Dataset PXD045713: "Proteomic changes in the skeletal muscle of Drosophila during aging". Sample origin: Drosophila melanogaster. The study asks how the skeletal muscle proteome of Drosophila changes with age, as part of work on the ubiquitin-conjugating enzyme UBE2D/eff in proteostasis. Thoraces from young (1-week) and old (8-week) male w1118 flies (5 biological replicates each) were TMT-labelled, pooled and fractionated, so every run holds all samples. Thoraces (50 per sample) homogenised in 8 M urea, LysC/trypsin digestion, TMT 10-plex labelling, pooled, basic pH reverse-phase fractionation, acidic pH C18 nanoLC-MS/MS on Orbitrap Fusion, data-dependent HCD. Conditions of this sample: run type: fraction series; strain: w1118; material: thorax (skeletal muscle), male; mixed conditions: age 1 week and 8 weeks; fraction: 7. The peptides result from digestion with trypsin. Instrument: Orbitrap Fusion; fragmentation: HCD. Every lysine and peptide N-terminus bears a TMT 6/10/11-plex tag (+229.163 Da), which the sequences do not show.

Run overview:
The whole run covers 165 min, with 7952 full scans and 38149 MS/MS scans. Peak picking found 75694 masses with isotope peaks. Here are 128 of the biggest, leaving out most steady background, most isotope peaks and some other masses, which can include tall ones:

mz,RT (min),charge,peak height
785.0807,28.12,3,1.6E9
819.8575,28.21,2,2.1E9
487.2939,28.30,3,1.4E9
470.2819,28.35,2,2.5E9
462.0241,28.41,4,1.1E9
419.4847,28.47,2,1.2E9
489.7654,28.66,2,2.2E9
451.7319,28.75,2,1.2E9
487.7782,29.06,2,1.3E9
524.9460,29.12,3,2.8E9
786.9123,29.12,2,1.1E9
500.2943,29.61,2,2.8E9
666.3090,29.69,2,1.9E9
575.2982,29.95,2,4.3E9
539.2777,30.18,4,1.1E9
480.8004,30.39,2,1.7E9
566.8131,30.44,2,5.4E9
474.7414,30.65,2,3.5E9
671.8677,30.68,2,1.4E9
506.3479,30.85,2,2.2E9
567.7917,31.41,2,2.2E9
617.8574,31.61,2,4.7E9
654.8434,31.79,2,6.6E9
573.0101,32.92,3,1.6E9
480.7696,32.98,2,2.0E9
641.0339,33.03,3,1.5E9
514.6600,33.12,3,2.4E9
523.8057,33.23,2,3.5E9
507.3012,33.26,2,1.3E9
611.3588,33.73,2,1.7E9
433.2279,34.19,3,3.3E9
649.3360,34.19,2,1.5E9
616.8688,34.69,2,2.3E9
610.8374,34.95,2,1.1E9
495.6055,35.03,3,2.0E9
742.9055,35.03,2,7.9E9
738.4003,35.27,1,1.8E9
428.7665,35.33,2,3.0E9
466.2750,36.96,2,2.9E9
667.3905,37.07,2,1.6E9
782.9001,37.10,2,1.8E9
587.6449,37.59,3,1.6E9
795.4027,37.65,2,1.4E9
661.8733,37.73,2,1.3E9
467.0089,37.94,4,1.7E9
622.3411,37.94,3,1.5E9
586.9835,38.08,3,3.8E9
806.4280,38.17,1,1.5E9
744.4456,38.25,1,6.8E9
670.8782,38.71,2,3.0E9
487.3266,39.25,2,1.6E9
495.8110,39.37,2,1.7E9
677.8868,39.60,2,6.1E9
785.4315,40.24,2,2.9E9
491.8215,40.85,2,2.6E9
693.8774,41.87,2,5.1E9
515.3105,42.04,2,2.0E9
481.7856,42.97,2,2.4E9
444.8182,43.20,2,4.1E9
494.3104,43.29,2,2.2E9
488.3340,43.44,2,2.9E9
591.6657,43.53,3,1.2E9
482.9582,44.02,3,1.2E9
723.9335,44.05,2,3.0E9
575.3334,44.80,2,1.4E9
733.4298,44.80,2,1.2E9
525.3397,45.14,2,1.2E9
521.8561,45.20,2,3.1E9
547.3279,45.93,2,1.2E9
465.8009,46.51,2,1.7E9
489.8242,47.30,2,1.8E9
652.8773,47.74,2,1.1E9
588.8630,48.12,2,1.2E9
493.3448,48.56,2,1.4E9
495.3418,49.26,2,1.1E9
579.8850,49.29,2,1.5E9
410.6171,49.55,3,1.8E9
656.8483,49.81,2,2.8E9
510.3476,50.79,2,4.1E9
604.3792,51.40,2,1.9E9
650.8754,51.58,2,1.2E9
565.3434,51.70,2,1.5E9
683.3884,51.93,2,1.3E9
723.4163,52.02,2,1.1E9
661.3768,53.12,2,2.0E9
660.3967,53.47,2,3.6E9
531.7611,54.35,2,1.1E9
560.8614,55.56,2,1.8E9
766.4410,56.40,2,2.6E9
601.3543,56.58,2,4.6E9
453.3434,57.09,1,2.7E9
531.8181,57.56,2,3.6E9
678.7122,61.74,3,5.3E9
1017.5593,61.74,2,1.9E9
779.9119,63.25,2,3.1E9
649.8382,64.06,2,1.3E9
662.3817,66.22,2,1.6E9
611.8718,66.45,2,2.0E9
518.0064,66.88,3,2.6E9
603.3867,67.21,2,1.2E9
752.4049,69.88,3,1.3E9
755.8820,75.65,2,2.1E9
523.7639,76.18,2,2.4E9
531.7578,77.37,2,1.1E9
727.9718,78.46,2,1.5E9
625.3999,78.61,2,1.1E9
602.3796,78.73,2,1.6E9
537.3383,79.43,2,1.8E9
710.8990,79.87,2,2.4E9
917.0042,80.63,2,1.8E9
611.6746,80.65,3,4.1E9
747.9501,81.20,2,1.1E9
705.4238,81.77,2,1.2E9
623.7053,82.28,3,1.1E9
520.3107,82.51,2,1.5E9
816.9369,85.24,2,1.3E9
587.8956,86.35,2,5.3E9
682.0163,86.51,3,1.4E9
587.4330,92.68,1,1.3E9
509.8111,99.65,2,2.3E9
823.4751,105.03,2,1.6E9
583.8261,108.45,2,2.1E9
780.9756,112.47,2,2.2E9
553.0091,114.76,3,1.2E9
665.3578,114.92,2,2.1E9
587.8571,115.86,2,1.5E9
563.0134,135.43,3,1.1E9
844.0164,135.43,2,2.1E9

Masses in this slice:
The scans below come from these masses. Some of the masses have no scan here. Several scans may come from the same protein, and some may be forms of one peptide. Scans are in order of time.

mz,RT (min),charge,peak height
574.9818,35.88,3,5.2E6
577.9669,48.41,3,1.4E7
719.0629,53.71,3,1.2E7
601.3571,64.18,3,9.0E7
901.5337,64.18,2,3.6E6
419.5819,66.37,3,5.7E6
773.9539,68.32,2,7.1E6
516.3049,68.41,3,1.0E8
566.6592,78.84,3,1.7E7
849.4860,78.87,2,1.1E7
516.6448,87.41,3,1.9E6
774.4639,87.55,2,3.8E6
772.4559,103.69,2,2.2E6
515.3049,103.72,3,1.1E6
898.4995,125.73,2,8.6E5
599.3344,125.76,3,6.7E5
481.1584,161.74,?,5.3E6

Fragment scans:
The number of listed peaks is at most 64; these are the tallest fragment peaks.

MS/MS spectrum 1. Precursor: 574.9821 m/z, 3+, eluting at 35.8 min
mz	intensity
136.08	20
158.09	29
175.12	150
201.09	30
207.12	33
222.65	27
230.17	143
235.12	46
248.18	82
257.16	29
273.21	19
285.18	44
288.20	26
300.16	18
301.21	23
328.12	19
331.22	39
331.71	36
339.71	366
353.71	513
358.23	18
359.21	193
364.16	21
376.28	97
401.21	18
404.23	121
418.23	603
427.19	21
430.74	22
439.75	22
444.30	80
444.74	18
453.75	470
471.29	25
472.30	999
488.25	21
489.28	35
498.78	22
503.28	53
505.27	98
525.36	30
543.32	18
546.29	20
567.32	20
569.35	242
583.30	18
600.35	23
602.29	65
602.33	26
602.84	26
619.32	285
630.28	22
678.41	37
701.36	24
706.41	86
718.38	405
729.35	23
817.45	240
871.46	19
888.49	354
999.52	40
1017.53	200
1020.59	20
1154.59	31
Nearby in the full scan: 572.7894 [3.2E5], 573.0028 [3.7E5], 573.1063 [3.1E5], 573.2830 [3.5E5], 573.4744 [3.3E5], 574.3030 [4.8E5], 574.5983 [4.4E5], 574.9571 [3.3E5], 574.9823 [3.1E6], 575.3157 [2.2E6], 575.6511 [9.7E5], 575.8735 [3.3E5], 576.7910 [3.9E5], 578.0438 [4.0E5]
Ion assignments: 175.12 (y_1 +R); 505.27 (y_5); 619.32 (y_6 +N); 718.38 (y_7 +V); 817.45 (y_8 +V); 888.49 (y_9 +A); 1017.53 (y_10 +E); 1154.59 (y_11 +H); 359.21 (b_1 +E); 472.30 (b_2 +I); 569.35 (b_3 +P); 706.41 (b_4 +H); 353.71 (b_4^2); 418.23 (b_5^2 +E); 453.75 (b_6^2 +A); 503.28 (b_7^2 +V); 158.09 (y_1-17); 257.16 (y_2-17); 401.21 (y_4-17); 488.25 (y_5-17); 602.29 (y_6-17); 701.36 (y_7-17); 871.46 (y_9-17); 999.52 (y_10-18); 331.22 (a_1); 444.30 (a_2); 678.41 (a_4); 201.09 (EA internal); 207.12 (PH-28 internal); 235.12 (PH internal); 300.16 (EAV internal); 364.16 (PHE internal); 230.17 (intact tag)
Possible sequences:
- EIPHEAVVNSGSVR - very strong, 99%
Source protein: Neural-cadherin (CadN, O15943)

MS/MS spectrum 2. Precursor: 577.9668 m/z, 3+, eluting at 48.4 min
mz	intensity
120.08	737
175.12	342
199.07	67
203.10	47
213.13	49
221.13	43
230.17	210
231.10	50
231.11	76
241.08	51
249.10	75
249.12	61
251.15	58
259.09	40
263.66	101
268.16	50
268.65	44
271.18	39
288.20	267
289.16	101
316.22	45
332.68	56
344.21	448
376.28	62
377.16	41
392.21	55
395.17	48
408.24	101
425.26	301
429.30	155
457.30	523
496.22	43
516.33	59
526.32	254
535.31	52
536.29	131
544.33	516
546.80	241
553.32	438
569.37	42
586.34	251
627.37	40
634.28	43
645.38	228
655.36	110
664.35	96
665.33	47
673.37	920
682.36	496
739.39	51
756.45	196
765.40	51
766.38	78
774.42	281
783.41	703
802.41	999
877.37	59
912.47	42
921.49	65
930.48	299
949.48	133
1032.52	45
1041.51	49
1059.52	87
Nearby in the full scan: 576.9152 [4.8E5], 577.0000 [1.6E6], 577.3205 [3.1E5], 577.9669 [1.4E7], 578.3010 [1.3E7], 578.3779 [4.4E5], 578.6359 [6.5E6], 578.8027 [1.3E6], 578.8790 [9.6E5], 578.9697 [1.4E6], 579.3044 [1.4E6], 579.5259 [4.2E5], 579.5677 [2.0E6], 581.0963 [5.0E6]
Ion assignments: 175.12 (y_1 +R); 288.20 (y_2 +L); 425.26 (y_3 +H); 213.13 (y_3^2); 553.32 (y_4 +Q); 682.36 (y_5 +E); 783.41 (y_6 +T); 392.21 (y_6^2); 930.48 (y_7 +F); 1059.52 (y_8 +E); 344.21 (b_1 +N); 457.30 (b_2 +L); 544.33 (b_3 +S); 673.37 (b_4 +E); 802.41 (b_5 +E); 949.48 (b_6 +F); 271.18 (y_2-17); 408.24 (y_3-17); 535.31 (y_4-18); 536.29 (y_4-17); 268.65 (y_4-17^2); 664.35 (y_5-18); 665.33 (y_5-17); 332.68 (y_5-18^2); 765.40 (y_6-18); 766.38 (y_6-17); 912.47 (y_7-18); 1041.51 (y_8-18); 526.32 (b_3-18); 655.36 (b_4-18); 1032.52 (b_7-18); 316.22 (a_1); 429.30 (a_2); 516.33 (a_3); 645.38 (a_4); 774.42 (a_5); 921.49 (a_6); 203.10 (TE-28 internal); 221.13 (FT-28 internal); 231.10 (TE internal); 231.11 (FT-18 internal); 241.08 (EE-18 internal); 249.12 (FT internal); 251.15 (HL internal); 259.09 (EE internal); 377.16 (EQH-18 internal); 395.17 (EQH internal); 496.22 (TEQH internal); 120.08 (imm F); 230.17 (intact tag)
Possible sequences:
- NLSEEFTEQHLR - very strong, 99%
Source protein: LD36772p (Dmel\CG4612, Q9W158)
Probable co-eluting peptide: LQDIGVENTEDNR [z=3] - 289.16 (y_2); 586.34 (b_3); 634.28 (y_5); 756.45 (b_5); 877.37 (y_7)

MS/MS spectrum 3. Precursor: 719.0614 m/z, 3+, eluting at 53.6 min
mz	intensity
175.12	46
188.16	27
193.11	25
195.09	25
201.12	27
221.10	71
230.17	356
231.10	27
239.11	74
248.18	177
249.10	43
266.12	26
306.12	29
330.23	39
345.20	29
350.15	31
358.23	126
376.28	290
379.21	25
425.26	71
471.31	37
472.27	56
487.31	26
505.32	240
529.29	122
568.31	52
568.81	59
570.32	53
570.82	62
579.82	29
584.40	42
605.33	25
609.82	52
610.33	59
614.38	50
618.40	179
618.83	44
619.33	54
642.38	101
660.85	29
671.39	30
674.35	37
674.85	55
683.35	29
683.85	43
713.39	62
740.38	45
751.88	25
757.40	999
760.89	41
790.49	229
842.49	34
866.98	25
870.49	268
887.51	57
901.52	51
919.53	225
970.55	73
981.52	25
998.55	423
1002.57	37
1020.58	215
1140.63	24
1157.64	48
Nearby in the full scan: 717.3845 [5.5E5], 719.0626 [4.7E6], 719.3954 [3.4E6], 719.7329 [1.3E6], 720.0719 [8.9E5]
Ion assignments: 376.28 (y_1 +K); 505.32 (y_2 +E); 618.40 (y_3 +L); 790.49 (y_5 +AT); 919.53 (y_6 +E); 1020.58 (y_7 +T); 1157.64 (y_8 +H); 358.23 (b_1 +Q); 472.27 (b_2 +N); 529.29 (b_3 +G); 642.38 (b_4 +L); 757.40 (b_5 +D); 870.49 (b_6 +I); 998.55 (b_7 +Q); 568.31 (b_8^2 +H); 618.83 (b_9^2 +T); 683.35 (b_10^2 +E); 487.31 (y_2-18); 901.52 (y_6-18); 1002.57 (y_7-18); 570.32 (y_8-18^2); 740.38 (b_5-17); 981.52 (b_7-17); 609.82 (b_9-18^2); 674.35 (b_10-18^2); 330.23 (a_1); 614.38 (a_4); 842.49 (a_6); 970.55 (a_7); 713.39 (p-17^3); 221.10 (HT-18 internal); 231.10 (TE internal); 239.11 (HT internal); 266.12 (QH internal); 379.21 (IQH internal); 230.17 (intact tag); 568.81 (b_8^2 M+1); 570.82 (y_8-18^2 M+1); 610.33 (b_9-18^2 M+1); 619.33 (b_9^2 M+1); 674.85 (b_10-18^2 M+1); 683.85 (b_10^2 M+1)
Possible sequences:
- QNGLDIQHTEATLEK - very strong, 99%
Source protein: Uncharacterized protein, isoform A (Dmel\CG6908, Q9VGJ6)

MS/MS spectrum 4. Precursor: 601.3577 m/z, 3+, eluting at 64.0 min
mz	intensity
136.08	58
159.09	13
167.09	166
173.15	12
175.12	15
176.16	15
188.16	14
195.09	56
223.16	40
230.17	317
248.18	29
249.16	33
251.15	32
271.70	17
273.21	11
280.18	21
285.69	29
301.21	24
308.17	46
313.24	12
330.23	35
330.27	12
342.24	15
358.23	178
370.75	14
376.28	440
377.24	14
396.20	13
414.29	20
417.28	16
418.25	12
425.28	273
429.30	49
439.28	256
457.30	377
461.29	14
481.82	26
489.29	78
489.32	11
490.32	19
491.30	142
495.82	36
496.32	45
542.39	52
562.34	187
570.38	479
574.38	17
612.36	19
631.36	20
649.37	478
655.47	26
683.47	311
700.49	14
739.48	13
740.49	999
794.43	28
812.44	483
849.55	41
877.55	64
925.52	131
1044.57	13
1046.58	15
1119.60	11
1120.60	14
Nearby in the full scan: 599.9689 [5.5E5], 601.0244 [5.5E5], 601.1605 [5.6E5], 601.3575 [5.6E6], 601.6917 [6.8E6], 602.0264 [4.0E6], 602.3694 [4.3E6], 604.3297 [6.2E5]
Ion assignments: 376.28 (y_1 +K); 491.30 (y_2 +D); 562.34 (y_3 +A); 649.37 (y_4 +S); 812.44 (y_5 +Y); 925.52 (y_6 +L); 1119.60 (y_8 +GH); 358.23 (b_1 +Q); 457.30 (b_2 +V); 570.38 (b_3 +I); 683.47 (b_4 +I); 740.49 (b_5 +G); 877.55 (b_6 +H); 439.28 (b_6^2); 495.82 (b_7^2 +L); 631.36 (y_4-18); 794.43 (y_5-18); 1044.57 (y_7-18); 330.23 (a_1); 429.30 (a_2); 542.39 (a_3); 655.47 (a_4); 849.55 (a_6); 167.09 (GH-28 internal); 195.09 (GH internal); 223.16 (HL-28 internal); 251.15 (HL internal); 308.17 (IGH internal); 136.08 (imm Y); 230.17 (intact tag); 496.32 (b_7^2 M+1); 1120.60 (y_8 M+1)
Possible sequences:
- QVIIGHLYSADK - very strong, 99%
Source protein: LYR motif-containing protein 4 homolog (bcn92, O46098)

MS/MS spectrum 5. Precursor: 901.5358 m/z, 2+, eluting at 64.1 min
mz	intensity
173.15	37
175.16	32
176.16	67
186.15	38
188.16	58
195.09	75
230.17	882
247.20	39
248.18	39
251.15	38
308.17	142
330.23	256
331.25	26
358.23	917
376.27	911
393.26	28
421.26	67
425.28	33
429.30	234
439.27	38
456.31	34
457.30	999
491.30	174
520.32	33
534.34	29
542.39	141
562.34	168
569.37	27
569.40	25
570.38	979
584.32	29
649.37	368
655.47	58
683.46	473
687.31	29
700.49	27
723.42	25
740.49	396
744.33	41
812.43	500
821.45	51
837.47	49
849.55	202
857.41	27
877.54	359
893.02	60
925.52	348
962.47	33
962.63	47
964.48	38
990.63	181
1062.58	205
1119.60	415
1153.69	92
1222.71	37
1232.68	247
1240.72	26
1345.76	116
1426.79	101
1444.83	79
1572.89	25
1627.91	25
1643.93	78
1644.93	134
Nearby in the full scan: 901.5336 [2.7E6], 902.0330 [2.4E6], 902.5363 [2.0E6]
Same neutral mass as scan 4, in a different charge state and at about the same time. Recurring here: scan 4's b_6^2, y_1, y_2, y_3, y_4, y_5, y_6 and y_8.
Ion assignments: 376.27 (y_1 +K); 491.30 (y_2 +D); 562.34 (y_3 +A); 649.37 (y_4 +S); 812.43 (y_5 +Y); 925.52 (y_6 +L); 1062.58 (y_7 +H); 1119.60 (y_8 +G); 1232.68 (y_9 +I); 1345.76 (y_10 +I); 1444.83 (y_11 +V); 358.23 (b_1 +Q); 457.30 (b_2 +V); 570.38 (b_3 +I); 683.46 (b_4 +I); 740.49 (b_5 +G); 877.54 (b_6 +H); 439.27 (b_6^2); 990.63 (b_7 +L); 1153.69 (b_8 +Y); 1240.72 (b_9 +S); 1426.79 (b_11 +AD); 1222.71 (b_9-18); 330.23 (a_1); 429.30 (a_2); 542.39 (a_3); 655.47 (a_4); 849.55 (a_6); 962.63 (a_7); 893.02 (p-17^2); 195.09 (GH internal); 251.15 (HL internal); 308.17 (IGH internal); 421.26 (IIGH internal); 230.17 (intact tag)
Possible sequences:
- QVIIGHLYSADK - very strong, 99%
Source protein: LYR motif-containing protein 4 homolog (bcn92, O46098)

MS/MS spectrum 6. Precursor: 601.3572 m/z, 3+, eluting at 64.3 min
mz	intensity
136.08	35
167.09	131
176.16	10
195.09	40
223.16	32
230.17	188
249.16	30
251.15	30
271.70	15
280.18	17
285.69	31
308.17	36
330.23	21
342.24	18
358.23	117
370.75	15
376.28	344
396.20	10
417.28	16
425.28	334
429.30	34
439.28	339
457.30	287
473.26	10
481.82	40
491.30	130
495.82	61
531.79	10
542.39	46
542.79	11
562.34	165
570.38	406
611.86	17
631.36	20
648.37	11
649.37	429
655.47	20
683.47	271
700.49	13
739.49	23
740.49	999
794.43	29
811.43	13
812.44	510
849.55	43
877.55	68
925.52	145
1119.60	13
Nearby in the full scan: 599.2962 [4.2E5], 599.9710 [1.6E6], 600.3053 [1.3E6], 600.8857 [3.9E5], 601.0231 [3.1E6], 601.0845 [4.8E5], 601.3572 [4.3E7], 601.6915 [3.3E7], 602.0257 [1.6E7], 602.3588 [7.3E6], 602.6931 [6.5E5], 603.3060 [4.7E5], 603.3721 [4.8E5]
Same precursor as scan 4 and at about the same time. Shared peaks include that scan's b_7^2, y_1, y_2, y_3, y_4, y_5, y_6 and y_8.
Ion assignments: 376.28 (y_1 +K); 491.30 (y_2 +D); 562.34 (y_3 +A); 649.37 (y_4 +S); 812.44 (y_5 +Y); 925.52 (y_6 +L); 531.79 (y_7^2 +H); 1119.60 (y_8 +G); 358.23 (b_1 +Q); 457.30 (b_2 +V); 570.38 (b_3 +I); 683.47 (b_4 +I); 740.49 (b_5 +G); 877.55 (b_6 +H); 439.28 (b_6^2); 495.82 (b_7^2 +L); 631.36 (y_4-18); 794.43 (y_5-18); 611.86 (b_9-18^2); 330.23 (a_1); 429.30 (a_2); 542.39 (a_3); 655.47 (a_4); 849.55 (a_6); 167.09 (GH-28 internal); 195.09 (GH internal); 223.16 (HL-28 internal); 251.15 (HL internal); 308.17 (IGH internal); 136.08 (imm Y); 230.17 (intact tag)
Possible sequences:
- QVIIGHLYSADK - very strong, 99%
Source protein: LYR motif-containing protein 4 homolog (bcn92, O46098)

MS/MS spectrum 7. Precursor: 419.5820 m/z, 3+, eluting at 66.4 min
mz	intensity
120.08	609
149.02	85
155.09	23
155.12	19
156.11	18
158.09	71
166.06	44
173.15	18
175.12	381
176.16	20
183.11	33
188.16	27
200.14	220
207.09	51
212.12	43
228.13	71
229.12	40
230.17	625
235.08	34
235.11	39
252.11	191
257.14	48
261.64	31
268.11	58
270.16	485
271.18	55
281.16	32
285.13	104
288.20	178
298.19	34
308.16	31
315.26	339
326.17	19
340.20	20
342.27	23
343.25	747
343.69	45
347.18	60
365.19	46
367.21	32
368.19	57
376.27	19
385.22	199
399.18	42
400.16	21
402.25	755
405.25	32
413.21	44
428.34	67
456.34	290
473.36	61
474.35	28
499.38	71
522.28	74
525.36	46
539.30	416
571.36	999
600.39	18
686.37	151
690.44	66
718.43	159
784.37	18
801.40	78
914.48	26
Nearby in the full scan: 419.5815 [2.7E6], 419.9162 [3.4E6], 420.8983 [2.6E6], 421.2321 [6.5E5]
Ion assignments: 175.12 (y_1 +R); 288.20 (y_2 +I); 402.25 (y_3 +N); 539.30 (y_4 +H); 270.16 (y_4^2); 686.37 (y_5 +F); 343.69 (y_5^2); 801.40 (y_6 +D); 914.48 (y_7 +L); 343.25 (b_1 +L); 456.34 (b_2 +L); 571.36 (b_3 +D); 718.43 (b_4 +F); 158.09 (y_1-17); 271.18 (y_2-17); 385.22 (y_3-17); 522.28 (y_4-17); 261.64 (y_4-17^2); 784.37 (y_6-17); 315.26 (a_1); 428.34 (a_2); 690.44 (a_4); 200.14 (NI-28 internal); 228.13 (NI internal); 229.12 (LD internal); 252.11 (HN internal); 257.14 (FH-28 internal); 285.13 (FH internal); 365.19 (HNI internal); 399.18 (FHN internal); 400.16 (DFH internal); 120.08 (imm F); 230.17 (intact tag)
Possible sequences:
- LLDFHNIR - very strong, 99%
Source protein: Small ribosomal subunit protein eS17 (RpS17, P17704)

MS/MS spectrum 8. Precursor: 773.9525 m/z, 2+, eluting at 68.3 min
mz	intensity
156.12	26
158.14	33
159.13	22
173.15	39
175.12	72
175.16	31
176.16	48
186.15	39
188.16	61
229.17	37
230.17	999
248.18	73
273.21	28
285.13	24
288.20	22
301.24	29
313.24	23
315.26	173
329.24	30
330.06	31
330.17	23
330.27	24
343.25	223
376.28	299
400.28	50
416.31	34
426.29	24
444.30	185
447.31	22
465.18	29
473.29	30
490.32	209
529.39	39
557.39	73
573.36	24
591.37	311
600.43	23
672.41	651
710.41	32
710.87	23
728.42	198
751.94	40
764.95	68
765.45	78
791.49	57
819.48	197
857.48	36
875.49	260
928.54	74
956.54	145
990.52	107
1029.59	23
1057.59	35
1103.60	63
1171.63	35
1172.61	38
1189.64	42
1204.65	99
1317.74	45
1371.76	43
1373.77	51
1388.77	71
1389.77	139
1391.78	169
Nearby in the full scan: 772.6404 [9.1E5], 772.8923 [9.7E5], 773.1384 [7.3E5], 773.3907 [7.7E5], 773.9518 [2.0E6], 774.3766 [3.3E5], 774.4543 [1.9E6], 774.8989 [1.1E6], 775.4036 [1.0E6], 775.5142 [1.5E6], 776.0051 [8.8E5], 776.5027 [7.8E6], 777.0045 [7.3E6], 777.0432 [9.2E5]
Ion assignments: 376.28 (y_1 +K); 490.32 (y_2 +N); 591.37 (y_3 +T); 728.42 (y_4 +H); 875.49 (y_5 +F); 990.52 (y_6 +D); 1103.60 (y_7 +L); 1204.65 (y_8 +T); 343.25 (b_1 +L); 444.30 (b_2 +T); 557.39 (b_3 +L); 672.41 (b_4 +D); 819.48 (b_5 +F); 956.54 (b_6 +H); 1057.59 (b_7 +T); 1171.63 (b_8 +N); 473.29 (y_2-17); 573.36 (y_3-18); 710.41 (y_4-18); 857.48 (y_5-18); 426.29 (b_2-18); 315.26 (a_1); 416.31 (a_2); 529.39 (a_3); 791.49 (a_5); 928.54 (a_6); 1029.59 (a_7); 764.95 (p-18^2); 285.13 (FH internal); 330.17 (TLD internal); 230.17 (intact tag); 765.45 (p-18^2 M+1)
Possible sequences:
- LTLDFHTNK - very strong, 99%
Source protein: Small ribosomal subunit protein eS17 (RpS17, P17704)

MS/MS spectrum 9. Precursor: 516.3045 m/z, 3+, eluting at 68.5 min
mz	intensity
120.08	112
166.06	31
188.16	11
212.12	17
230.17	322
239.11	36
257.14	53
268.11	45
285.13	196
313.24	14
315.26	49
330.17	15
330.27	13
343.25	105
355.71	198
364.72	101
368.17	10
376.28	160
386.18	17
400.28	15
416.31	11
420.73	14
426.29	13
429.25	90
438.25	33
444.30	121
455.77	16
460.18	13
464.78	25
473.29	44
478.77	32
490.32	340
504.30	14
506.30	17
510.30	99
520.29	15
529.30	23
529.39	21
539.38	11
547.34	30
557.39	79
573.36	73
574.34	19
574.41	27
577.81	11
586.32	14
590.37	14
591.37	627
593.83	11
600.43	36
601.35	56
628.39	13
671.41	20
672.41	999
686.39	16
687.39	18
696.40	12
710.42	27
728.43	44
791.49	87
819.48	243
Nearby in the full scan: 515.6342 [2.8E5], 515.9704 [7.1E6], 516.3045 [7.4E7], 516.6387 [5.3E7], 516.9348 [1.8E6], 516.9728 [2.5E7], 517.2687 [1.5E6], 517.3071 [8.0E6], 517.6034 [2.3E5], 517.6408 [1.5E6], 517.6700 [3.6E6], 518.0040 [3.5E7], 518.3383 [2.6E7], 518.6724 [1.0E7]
Same neutral mass as scan 8, at another charge and at about the same time. Recurring here: that scan's b_2, b_3, b_4, b_5, y_1, y_2, y_3 and y_4.
Ion assignments: 376.28 (y_1 +K); 490.32 (y_2 +N); 591.37 (y_3 +T); 728.43 (y_4 +H); 364.72 (y_4^2); 438.25 (y_5^2 +F); 343.25 (b_1 +L); 444.30 (b_2 +T); 557.39 (b_3 +L); 672.41 (b_4 +D); 819.48 (b_5 +F); 478.77 (b_6^2 +H); 529.30 (b_7^2 +T); 586.32 (b_8^2 +N); 473.29 (y_2-17); 573.36 (y_3-18); 574.34 (y_3-17); 710.42 (y_4-18); 355.71 (y_4-18^2); 429.25 (y_5-18^2); 593.83 (y_8-18^2); 426.29 (b_2-18); 539.38 (b_3-18); 520.29 (b_7-18^2); 577.81 (b_8-17^2); 315.26 (a_1); 416.31 (a_2); 529.39 (a_3); 791.49 (a_5); 510.30 (p-18^3); 239.11 (HT internal); 257.14 (FH-28 internal); 285.13 (FH internal); 330.17 (TLD internal); 368.17 (FHT-18 internal); 386.18 (FHT internal); 120.08 (imm F); 230.17 (intact tag)
Possible sequences:
- LTLDFHTNK - very strong, 99%
Source protein: Small ribosomal subunit protein eS17 (RpS17, P17704)

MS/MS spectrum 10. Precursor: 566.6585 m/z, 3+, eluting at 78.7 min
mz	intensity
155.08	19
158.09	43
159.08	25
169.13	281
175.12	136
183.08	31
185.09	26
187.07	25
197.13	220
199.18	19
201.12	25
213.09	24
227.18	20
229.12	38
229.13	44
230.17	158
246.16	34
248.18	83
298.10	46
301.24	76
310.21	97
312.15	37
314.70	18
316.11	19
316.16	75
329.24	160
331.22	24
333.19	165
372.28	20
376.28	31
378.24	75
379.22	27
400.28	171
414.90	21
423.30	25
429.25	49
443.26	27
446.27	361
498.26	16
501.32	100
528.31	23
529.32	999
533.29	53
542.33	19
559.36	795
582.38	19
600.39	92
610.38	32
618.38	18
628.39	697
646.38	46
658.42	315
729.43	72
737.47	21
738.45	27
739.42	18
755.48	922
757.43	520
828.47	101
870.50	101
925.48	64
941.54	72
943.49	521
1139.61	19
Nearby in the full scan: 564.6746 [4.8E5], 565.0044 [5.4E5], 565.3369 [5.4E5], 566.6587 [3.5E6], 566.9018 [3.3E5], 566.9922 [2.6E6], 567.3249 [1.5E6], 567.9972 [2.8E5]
Ion assignments: 175.12 (y_1 +R); 246.16 (y_2 +A); 333.19 (y_3 +S); 446.27 (y_4 +L); 559.36 (y_5 +I); 658.42 (y_6 +V); 755.48 (y_7 +P); 378.24 (y_7^2); 870.50 (y_8 +D); 941.54 (y_9 +A); 329.24 (b_1 +V); 400.28 (b_2 +A); 529.32 (b_3 +E); 628.39 (b_4 +V); 757.43 (b_5 +E); 828.47 (b_6 +A); 943.49 (b_7 +D); 1139.61 (b_9 +PV); 158.09 (y_1-17); 229.13 (y_2-17); 316.16 (y_3-17); 429.25 (y_4-17); 542.33 (y_5-17); 737.47 (y_7-18); 738.45 (y_7-17); 610.38 (b_4-18); 739.42 (b_5-18); 925.48 (b_7-18); 301.24 (a_1); 372.28 (a_2); 501.32 (a_3); 600.39 (a_4); 729.43 (a_5); 159.08 (SA internal); 169.13 (PV-28 internal); 185.09 (DP-28 internal); 187.07 (AD internal); 197.13 (PV internal); 199.18 (IL-28 internal); 201.12 (LS internal); 213.09 (DP internal); 227.18 (IL internal); 229.12 (EV internal); 298.10 (EAD-18 internal); 310.21 (PVI internal); 312.15 (DPV internal); 316.11 (EAD internal); 423.30 (PVIL internal); 230.17 (intact tag)
Possible sequences:
- VAEVEADPVILSAR - very strong, 99%
Source protein: RE53092p (CG1143, Q32KE4)

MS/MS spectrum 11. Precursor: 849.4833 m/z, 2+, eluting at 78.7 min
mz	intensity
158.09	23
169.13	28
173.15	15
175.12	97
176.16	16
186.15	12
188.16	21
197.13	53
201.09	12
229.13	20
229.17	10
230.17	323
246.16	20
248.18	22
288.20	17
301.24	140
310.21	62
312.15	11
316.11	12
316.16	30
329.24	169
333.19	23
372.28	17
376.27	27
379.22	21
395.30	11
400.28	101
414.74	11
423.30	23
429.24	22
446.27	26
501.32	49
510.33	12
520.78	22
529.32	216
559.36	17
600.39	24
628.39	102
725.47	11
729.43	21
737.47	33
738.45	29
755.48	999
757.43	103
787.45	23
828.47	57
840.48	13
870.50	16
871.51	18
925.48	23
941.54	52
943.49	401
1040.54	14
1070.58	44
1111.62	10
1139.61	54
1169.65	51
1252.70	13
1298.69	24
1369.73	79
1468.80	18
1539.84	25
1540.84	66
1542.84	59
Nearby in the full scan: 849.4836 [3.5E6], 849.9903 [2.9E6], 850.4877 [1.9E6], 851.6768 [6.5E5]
Same neutral mass as scan 10, in a different charge state and at about the same time. The peaks in common include that scan's y_1, y_2, y_3, y_4, y_5, y_7, y_8 and y_9.
Ion assignments: 175.12 (y_1 +R); 246.16 (y_2 +A); 333.19 (y_3 +S); 446.27 (y_4 +L); 559.36 (y_5 +I); 755.48 (y_7 +PV); 870.50 (y_8 +D); 941.54 (y_9 +A); 1070.58 (y_10 +E); 1169.65 (y_11 +V); 1298.69 (y_12 +E); 1369.73 (y_13 +A); 329.24 (b_1 +V); 400.28 (b_2 +A); 529.32 (b_3 +E); 628.39 (b_4 +V); 757.43 (b_5 +E); 828.47 (b_6 +A); 943.49 (b_7 +D); 1040.54 (b_8 +P); 1139.61 (b_9 +V); 1252.70 (b_10 +I); 158.09 (y_1-17); 229.13 (y_2-17); 316.16 (y_3-17); 429.24 (y_4-17); 737.47 (y_7-18); 738.45 (y_7-17); 925.48 (b_7-18); 301.24 (a_1); 372.28 (a_2); 501.32 (a_3); 600.39 (a_4); 729.43 (a_5); 1111.62 (a_9); 840.48 (p-18^2); 169.13 (PV-28 internal); 197.13 (PV internal); 201.09 (AE internal); 310.21 (PVI internal); 312.15 (DPV internal); 316.11 (EAD internal); 423.30 (PVIL internal); 510.33 (PVILS internal); 230.17 (intact tag)
Possible sequences:
- VAEVEADPVILSAR - very strong, 99%
Source protein: RE53092p (CG1143, Q32KE4)

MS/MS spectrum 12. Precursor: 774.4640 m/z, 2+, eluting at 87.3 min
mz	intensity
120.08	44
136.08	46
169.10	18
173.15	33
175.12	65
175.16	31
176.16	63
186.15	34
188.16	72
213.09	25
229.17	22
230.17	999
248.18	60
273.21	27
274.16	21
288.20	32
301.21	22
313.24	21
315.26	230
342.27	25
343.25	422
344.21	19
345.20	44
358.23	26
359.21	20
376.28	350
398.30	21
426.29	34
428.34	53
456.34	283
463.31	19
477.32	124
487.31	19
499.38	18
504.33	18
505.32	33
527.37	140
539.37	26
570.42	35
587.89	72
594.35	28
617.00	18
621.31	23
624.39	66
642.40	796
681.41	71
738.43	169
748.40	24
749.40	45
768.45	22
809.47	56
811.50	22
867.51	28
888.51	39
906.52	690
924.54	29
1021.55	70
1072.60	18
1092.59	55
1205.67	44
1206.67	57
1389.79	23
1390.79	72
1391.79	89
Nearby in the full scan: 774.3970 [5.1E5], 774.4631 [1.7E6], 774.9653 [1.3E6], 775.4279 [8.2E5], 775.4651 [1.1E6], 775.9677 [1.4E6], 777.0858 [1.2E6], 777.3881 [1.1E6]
Ion assignments: 376.28 (y_1 +K); 477.32 (y_2 +T); 624.39 (y_3 +F); 681.41 (y_4 +G); 738.43 (y_5 +G); 809.47 (y_6 +A); 906.52 (y_7 +P); 1021.55 (y_8 +D); 1092.59 (y_9 +A); 1205.67 (y_10 +L); 343.25 (b_1 +L); 456.34 (b_2 +L); 527.37 (b_3 +A); 642.40 (b_4 +D); 867.51 (b_7 +PAG); 924.54 (b_8 +G); 888.51 (y_7-18); 315.26 (a_1); 428.34 (a_2); 499.38 (a_3); 169.10 (PA internal); 213.09 (DP internal); 120.08 (imm F); 230.17 (intact tag); 1206.67 (y_10 M+1)
Possible sequences:
- LLADPAGGFTK - very strong, 99%
Source protein: Peroxiredoxin-5 (Prx5, Q960M4)

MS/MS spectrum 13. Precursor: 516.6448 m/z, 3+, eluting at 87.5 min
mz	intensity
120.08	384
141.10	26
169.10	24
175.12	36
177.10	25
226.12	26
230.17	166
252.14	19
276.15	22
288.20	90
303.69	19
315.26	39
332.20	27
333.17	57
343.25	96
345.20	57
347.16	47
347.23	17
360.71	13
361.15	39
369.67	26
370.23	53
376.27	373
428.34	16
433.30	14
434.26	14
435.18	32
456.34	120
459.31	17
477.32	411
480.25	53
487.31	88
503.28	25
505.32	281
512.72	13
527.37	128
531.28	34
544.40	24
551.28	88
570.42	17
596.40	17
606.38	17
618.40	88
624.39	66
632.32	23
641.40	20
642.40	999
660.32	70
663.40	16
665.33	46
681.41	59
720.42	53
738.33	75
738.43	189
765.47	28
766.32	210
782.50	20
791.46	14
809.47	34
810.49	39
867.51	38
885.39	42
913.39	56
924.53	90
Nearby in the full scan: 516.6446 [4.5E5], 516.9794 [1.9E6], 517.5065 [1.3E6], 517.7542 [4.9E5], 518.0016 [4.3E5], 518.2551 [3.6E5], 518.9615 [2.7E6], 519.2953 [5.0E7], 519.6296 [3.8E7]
The same neutral mass as scan 12, at another charge and at about the same time. The peaks in common include that scan's b_7, b_8, y_1, y_2, y_3, y_4, y_5 and y_6.
Ion assignments: 376.27 (y_1 +K); 477.32 (y_2 +T); 624.39 (y_3 +F); 681.41 (y_4 +G); 738.43 (y_5 +G); 809.47 (y_6 +A); 343.25 (b_1 +L); 456.34 (b_2 +L); 527.37 (b_3 +A); 642.40 (b_4 +D); 810.49 (b_6 +PA); 867.51 (b_7 +G); 924.53 (b_8 +G); 459.31 (y_2-18); 606.38 (y_3-18); 303.69 (y_3-18^2); 663.40 (y_4-18); 332.20 (y_4-18^2); 720.42 (y_5-18); 360.71 (y_5-18^2); 791.46 (y_6-18); 315.26 (a_1); 428.34 (a_2); 782.50 (a_6); 141.10 (PA-28 internal); 169.10 (PA internal); 226.12 (PAG internal); 120.08 (imm F); 230.17 (intact tag)
Possible sequences:
- LLADPAGGFTK - very strong, 99%
Source protein: Peroxiredoxin-5 (Prx5, Q960M4)

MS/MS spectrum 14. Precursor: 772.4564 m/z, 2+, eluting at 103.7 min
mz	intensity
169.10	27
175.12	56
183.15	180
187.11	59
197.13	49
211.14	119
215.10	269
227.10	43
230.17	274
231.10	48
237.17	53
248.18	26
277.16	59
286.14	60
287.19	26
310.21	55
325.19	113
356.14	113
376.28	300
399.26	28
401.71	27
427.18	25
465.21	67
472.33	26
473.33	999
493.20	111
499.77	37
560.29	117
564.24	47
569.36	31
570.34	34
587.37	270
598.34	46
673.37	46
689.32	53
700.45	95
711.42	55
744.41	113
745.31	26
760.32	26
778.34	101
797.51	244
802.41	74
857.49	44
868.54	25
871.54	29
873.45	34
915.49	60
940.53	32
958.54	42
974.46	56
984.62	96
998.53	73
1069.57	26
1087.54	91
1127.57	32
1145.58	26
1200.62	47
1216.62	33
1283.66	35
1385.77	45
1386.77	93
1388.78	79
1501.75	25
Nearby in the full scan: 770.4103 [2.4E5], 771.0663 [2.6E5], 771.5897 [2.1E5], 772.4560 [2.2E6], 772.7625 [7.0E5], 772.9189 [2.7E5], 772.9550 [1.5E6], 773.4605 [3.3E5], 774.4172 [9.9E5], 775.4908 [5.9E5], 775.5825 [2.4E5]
Ion assignments: 175.12 (y_1 +R); 871.54 (y_9); 984.62 (y_10 +L); 287.19 (b_1 +G); 560.29 (b_4 +ASD); 673.37 (b_5 +L); 744.41 (b_6 +A); 857.49 (b_7 +I); 958.54 (b_8 +T); 940.53 (b_8-18); 230.17 (intact tag)
Possible sequences:
- GASDLAITLLGGAR - strong, 90%
Source protein: Enhancer of mRNA-decapping protein 3 (Edc3, Q9VVI2)

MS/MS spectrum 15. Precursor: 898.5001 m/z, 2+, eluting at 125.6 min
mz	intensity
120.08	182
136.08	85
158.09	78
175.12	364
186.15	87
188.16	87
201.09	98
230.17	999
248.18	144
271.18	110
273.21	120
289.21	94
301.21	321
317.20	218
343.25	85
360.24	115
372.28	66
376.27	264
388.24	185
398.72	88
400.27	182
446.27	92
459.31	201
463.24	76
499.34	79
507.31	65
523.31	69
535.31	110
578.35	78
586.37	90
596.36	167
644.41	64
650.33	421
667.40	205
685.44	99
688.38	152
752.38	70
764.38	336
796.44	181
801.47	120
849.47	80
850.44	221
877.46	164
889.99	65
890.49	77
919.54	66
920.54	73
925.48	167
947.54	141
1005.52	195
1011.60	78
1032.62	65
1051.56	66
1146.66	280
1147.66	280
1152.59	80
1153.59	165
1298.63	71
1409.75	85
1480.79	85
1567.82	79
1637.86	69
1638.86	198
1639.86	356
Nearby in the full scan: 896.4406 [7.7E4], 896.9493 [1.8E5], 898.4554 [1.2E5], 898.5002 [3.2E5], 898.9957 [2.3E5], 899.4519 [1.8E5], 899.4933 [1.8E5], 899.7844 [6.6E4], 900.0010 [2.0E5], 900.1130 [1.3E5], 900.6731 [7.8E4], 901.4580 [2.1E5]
Ion assignments: 175.12 (y_1 +R); 644.41 (y_6); 919.54 (y_8 +QF); 1032.62 (y_9 +L); 1146.66 (y_10 +N); 317.20 (b_1 +S); 388.24 (b_2 +A); 535.31 (b_3 +F); 650.33 (b_4 +D); 764.38 (b_5 +N); 877.46 (b_6 +L); 1005.52 (b_7 +Q); 1152.59 (b_8 +F); 158.09 (y_1-17); 271.18 (y_2-17); 289.21 (a_1); 360.24 (a_2); 507.31 (a_3); 849.47 (a_6); 889.99 (p-17^2); 120.08 (imm F); 230.17 (intact tag); 890.49 (p-17^2 M+1); 920.54 (y_8 M+1); 1147.66 (y_10 M+1)
Possible sequences:
- SAFDNLQFVSGILR - very strong, 99%
Source protein: Aminopeptidase (Dmel\CG11951, Q9VAM2)
Probable co-eluting peptide: AVVSVFDAFGEIGTR [z=2] - 400.27 (b_2); 446.27 (y_4); 499.34 (b_3); 586.37 (b_4); 685.44 (b_5); 850.44 (y_8); 947.54 (b_7); 1298.63 (y_12)

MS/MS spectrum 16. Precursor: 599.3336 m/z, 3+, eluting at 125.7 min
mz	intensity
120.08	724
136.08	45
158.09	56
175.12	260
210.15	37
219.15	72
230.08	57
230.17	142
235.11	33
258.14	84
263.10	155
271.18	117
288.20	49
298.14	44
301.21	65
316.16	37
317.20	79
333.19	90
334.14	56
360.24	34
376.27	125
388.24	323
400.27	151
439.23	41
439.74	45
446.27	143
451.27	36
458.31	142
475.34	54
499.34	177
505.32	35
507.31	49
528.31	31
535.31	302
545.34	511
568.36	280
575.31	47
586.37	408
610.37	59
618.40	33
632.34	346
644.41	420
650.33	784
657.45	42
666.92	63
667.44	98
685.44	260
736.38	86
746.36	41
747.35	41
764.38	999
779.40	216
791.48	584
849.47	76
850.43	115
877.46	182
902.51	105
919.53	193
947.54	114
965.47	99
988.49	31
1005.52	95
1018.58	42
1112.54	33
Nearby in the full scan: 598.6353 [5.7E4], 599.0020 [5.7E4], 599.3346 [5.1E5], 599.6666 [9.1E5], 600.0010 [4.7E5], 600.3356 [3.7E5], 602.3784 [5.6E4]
Same neutral mass as scan 15, at another charge and at about the same time. Recurring here: scan 15's b_3, b_4, b_5, b_6, b_7, y_1, y_6 and y_8.
Ion assignments: 175.12 (y_1 +R); 288.20 (y_2 +L); 458.31 (y_4 +GI); 545.34 (y_5 +S); 644.41 (y_6 +V); 791.48 (y_7 +F); 919.53 (y_8 +Q); 317.20 (b_1 +S); 388.24 (b_2 +A); 535.31 (b_3 +F); 650.33 (b_4 +D); 764.38 (b_5 +N); 877.46 (b_6 +L); 1005.52 (b_7 +Q); 158.09 (y_1-17); 271.18 (y_2-17); 528.31 (y_5-17); 902.51 (y_8-17); 451.27 (y_8-18^2); 746.36 (b_5-18); 747.35 (b_5-17); 988.49 (b_7-17); 360.24 (a_2); 507.31 (a_3); 736.38 (a_5); 849.47 (a_6); 230.08 (DN internal); 235.11 (FD-28 internal); 258.14 (SGI internal); 263.10 (FD internal); 334.14 (AFD internal); 120.08 (imm F); 230.17 (intact tag)
Possible sequences:
- SAFDNLQFVSGILR - very strong, 99%
Source protein: Aminopeptidase (Dmel\CG11951, Q9VAM2)

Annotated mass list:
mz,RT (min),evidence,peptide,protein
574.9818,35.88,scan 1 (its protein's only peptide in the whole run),EIPHEAVVNSGSVR,CadN (rests on one peptide)
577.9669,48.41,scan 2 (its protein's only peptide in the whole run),NLSEEFTEQHLR,LD36772p (Q9W158) (rests on one peptide)
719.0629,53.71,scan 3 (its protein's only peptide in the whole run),QNGLDIQHTEATLEK,"Uncharacterized protein, isoform A (Q9VGJ6) (rests on one peptide)"
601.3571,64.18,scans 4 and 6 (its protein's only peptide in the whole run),QVIIGHLYSADK,bcn92 (rests on one peptide)
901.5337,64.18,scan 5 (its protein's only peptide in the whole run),QVIIGHLYSADK,bcn92 (rests on one peptide)
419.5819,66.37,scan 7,LLDFHNIR,RpS17
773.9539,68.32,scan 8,LTLDFHTNK,RpS17
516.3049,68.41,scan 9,LTLDFHTNK,RpS17
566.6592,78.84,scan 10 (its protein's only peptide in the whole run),VAEVEADPVILSAR,RE53092p (Q32KE4) (rests on one peptide)
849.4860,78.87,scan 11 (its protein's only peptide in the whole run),VAEVEADPVILSAR,RE53092p (Q32KE4) (rests on one peptide)
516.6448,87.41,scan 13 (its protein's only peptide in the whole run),LLADPAGGFTK,Prx5 (rests on one peptide)
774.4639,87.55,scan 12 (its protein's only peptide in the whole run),LLADPAGGFTK,Prx5 (rests on one peptide)
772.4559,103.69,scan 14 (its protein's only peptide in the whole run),GASDLAITLLGGAR,Edc3 (rests on one peptide)
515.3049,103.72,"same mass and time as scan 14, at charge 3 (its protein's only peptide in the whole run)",GASDLAITLLGGAR,Edc3 (rests on one peptide)
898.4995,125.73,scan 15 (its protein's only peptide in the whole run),SAFDNLQFVSGILR,Aminopeptidase (Q9VAM2) (rests on one peptide)
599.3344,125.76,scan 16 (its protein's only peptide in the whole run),SAFDNLQFVSGILR,Aminopeptidase (Q9VAM2) (rests on one peptide)
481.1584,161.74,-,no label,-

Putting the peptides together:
- Scans 7, 8 and 9: 2 peptides of Small ribosomal subunit protein eS17 (RpS17, P17704). These scans cover residues 24-32 and 108-115 of its 131 residues.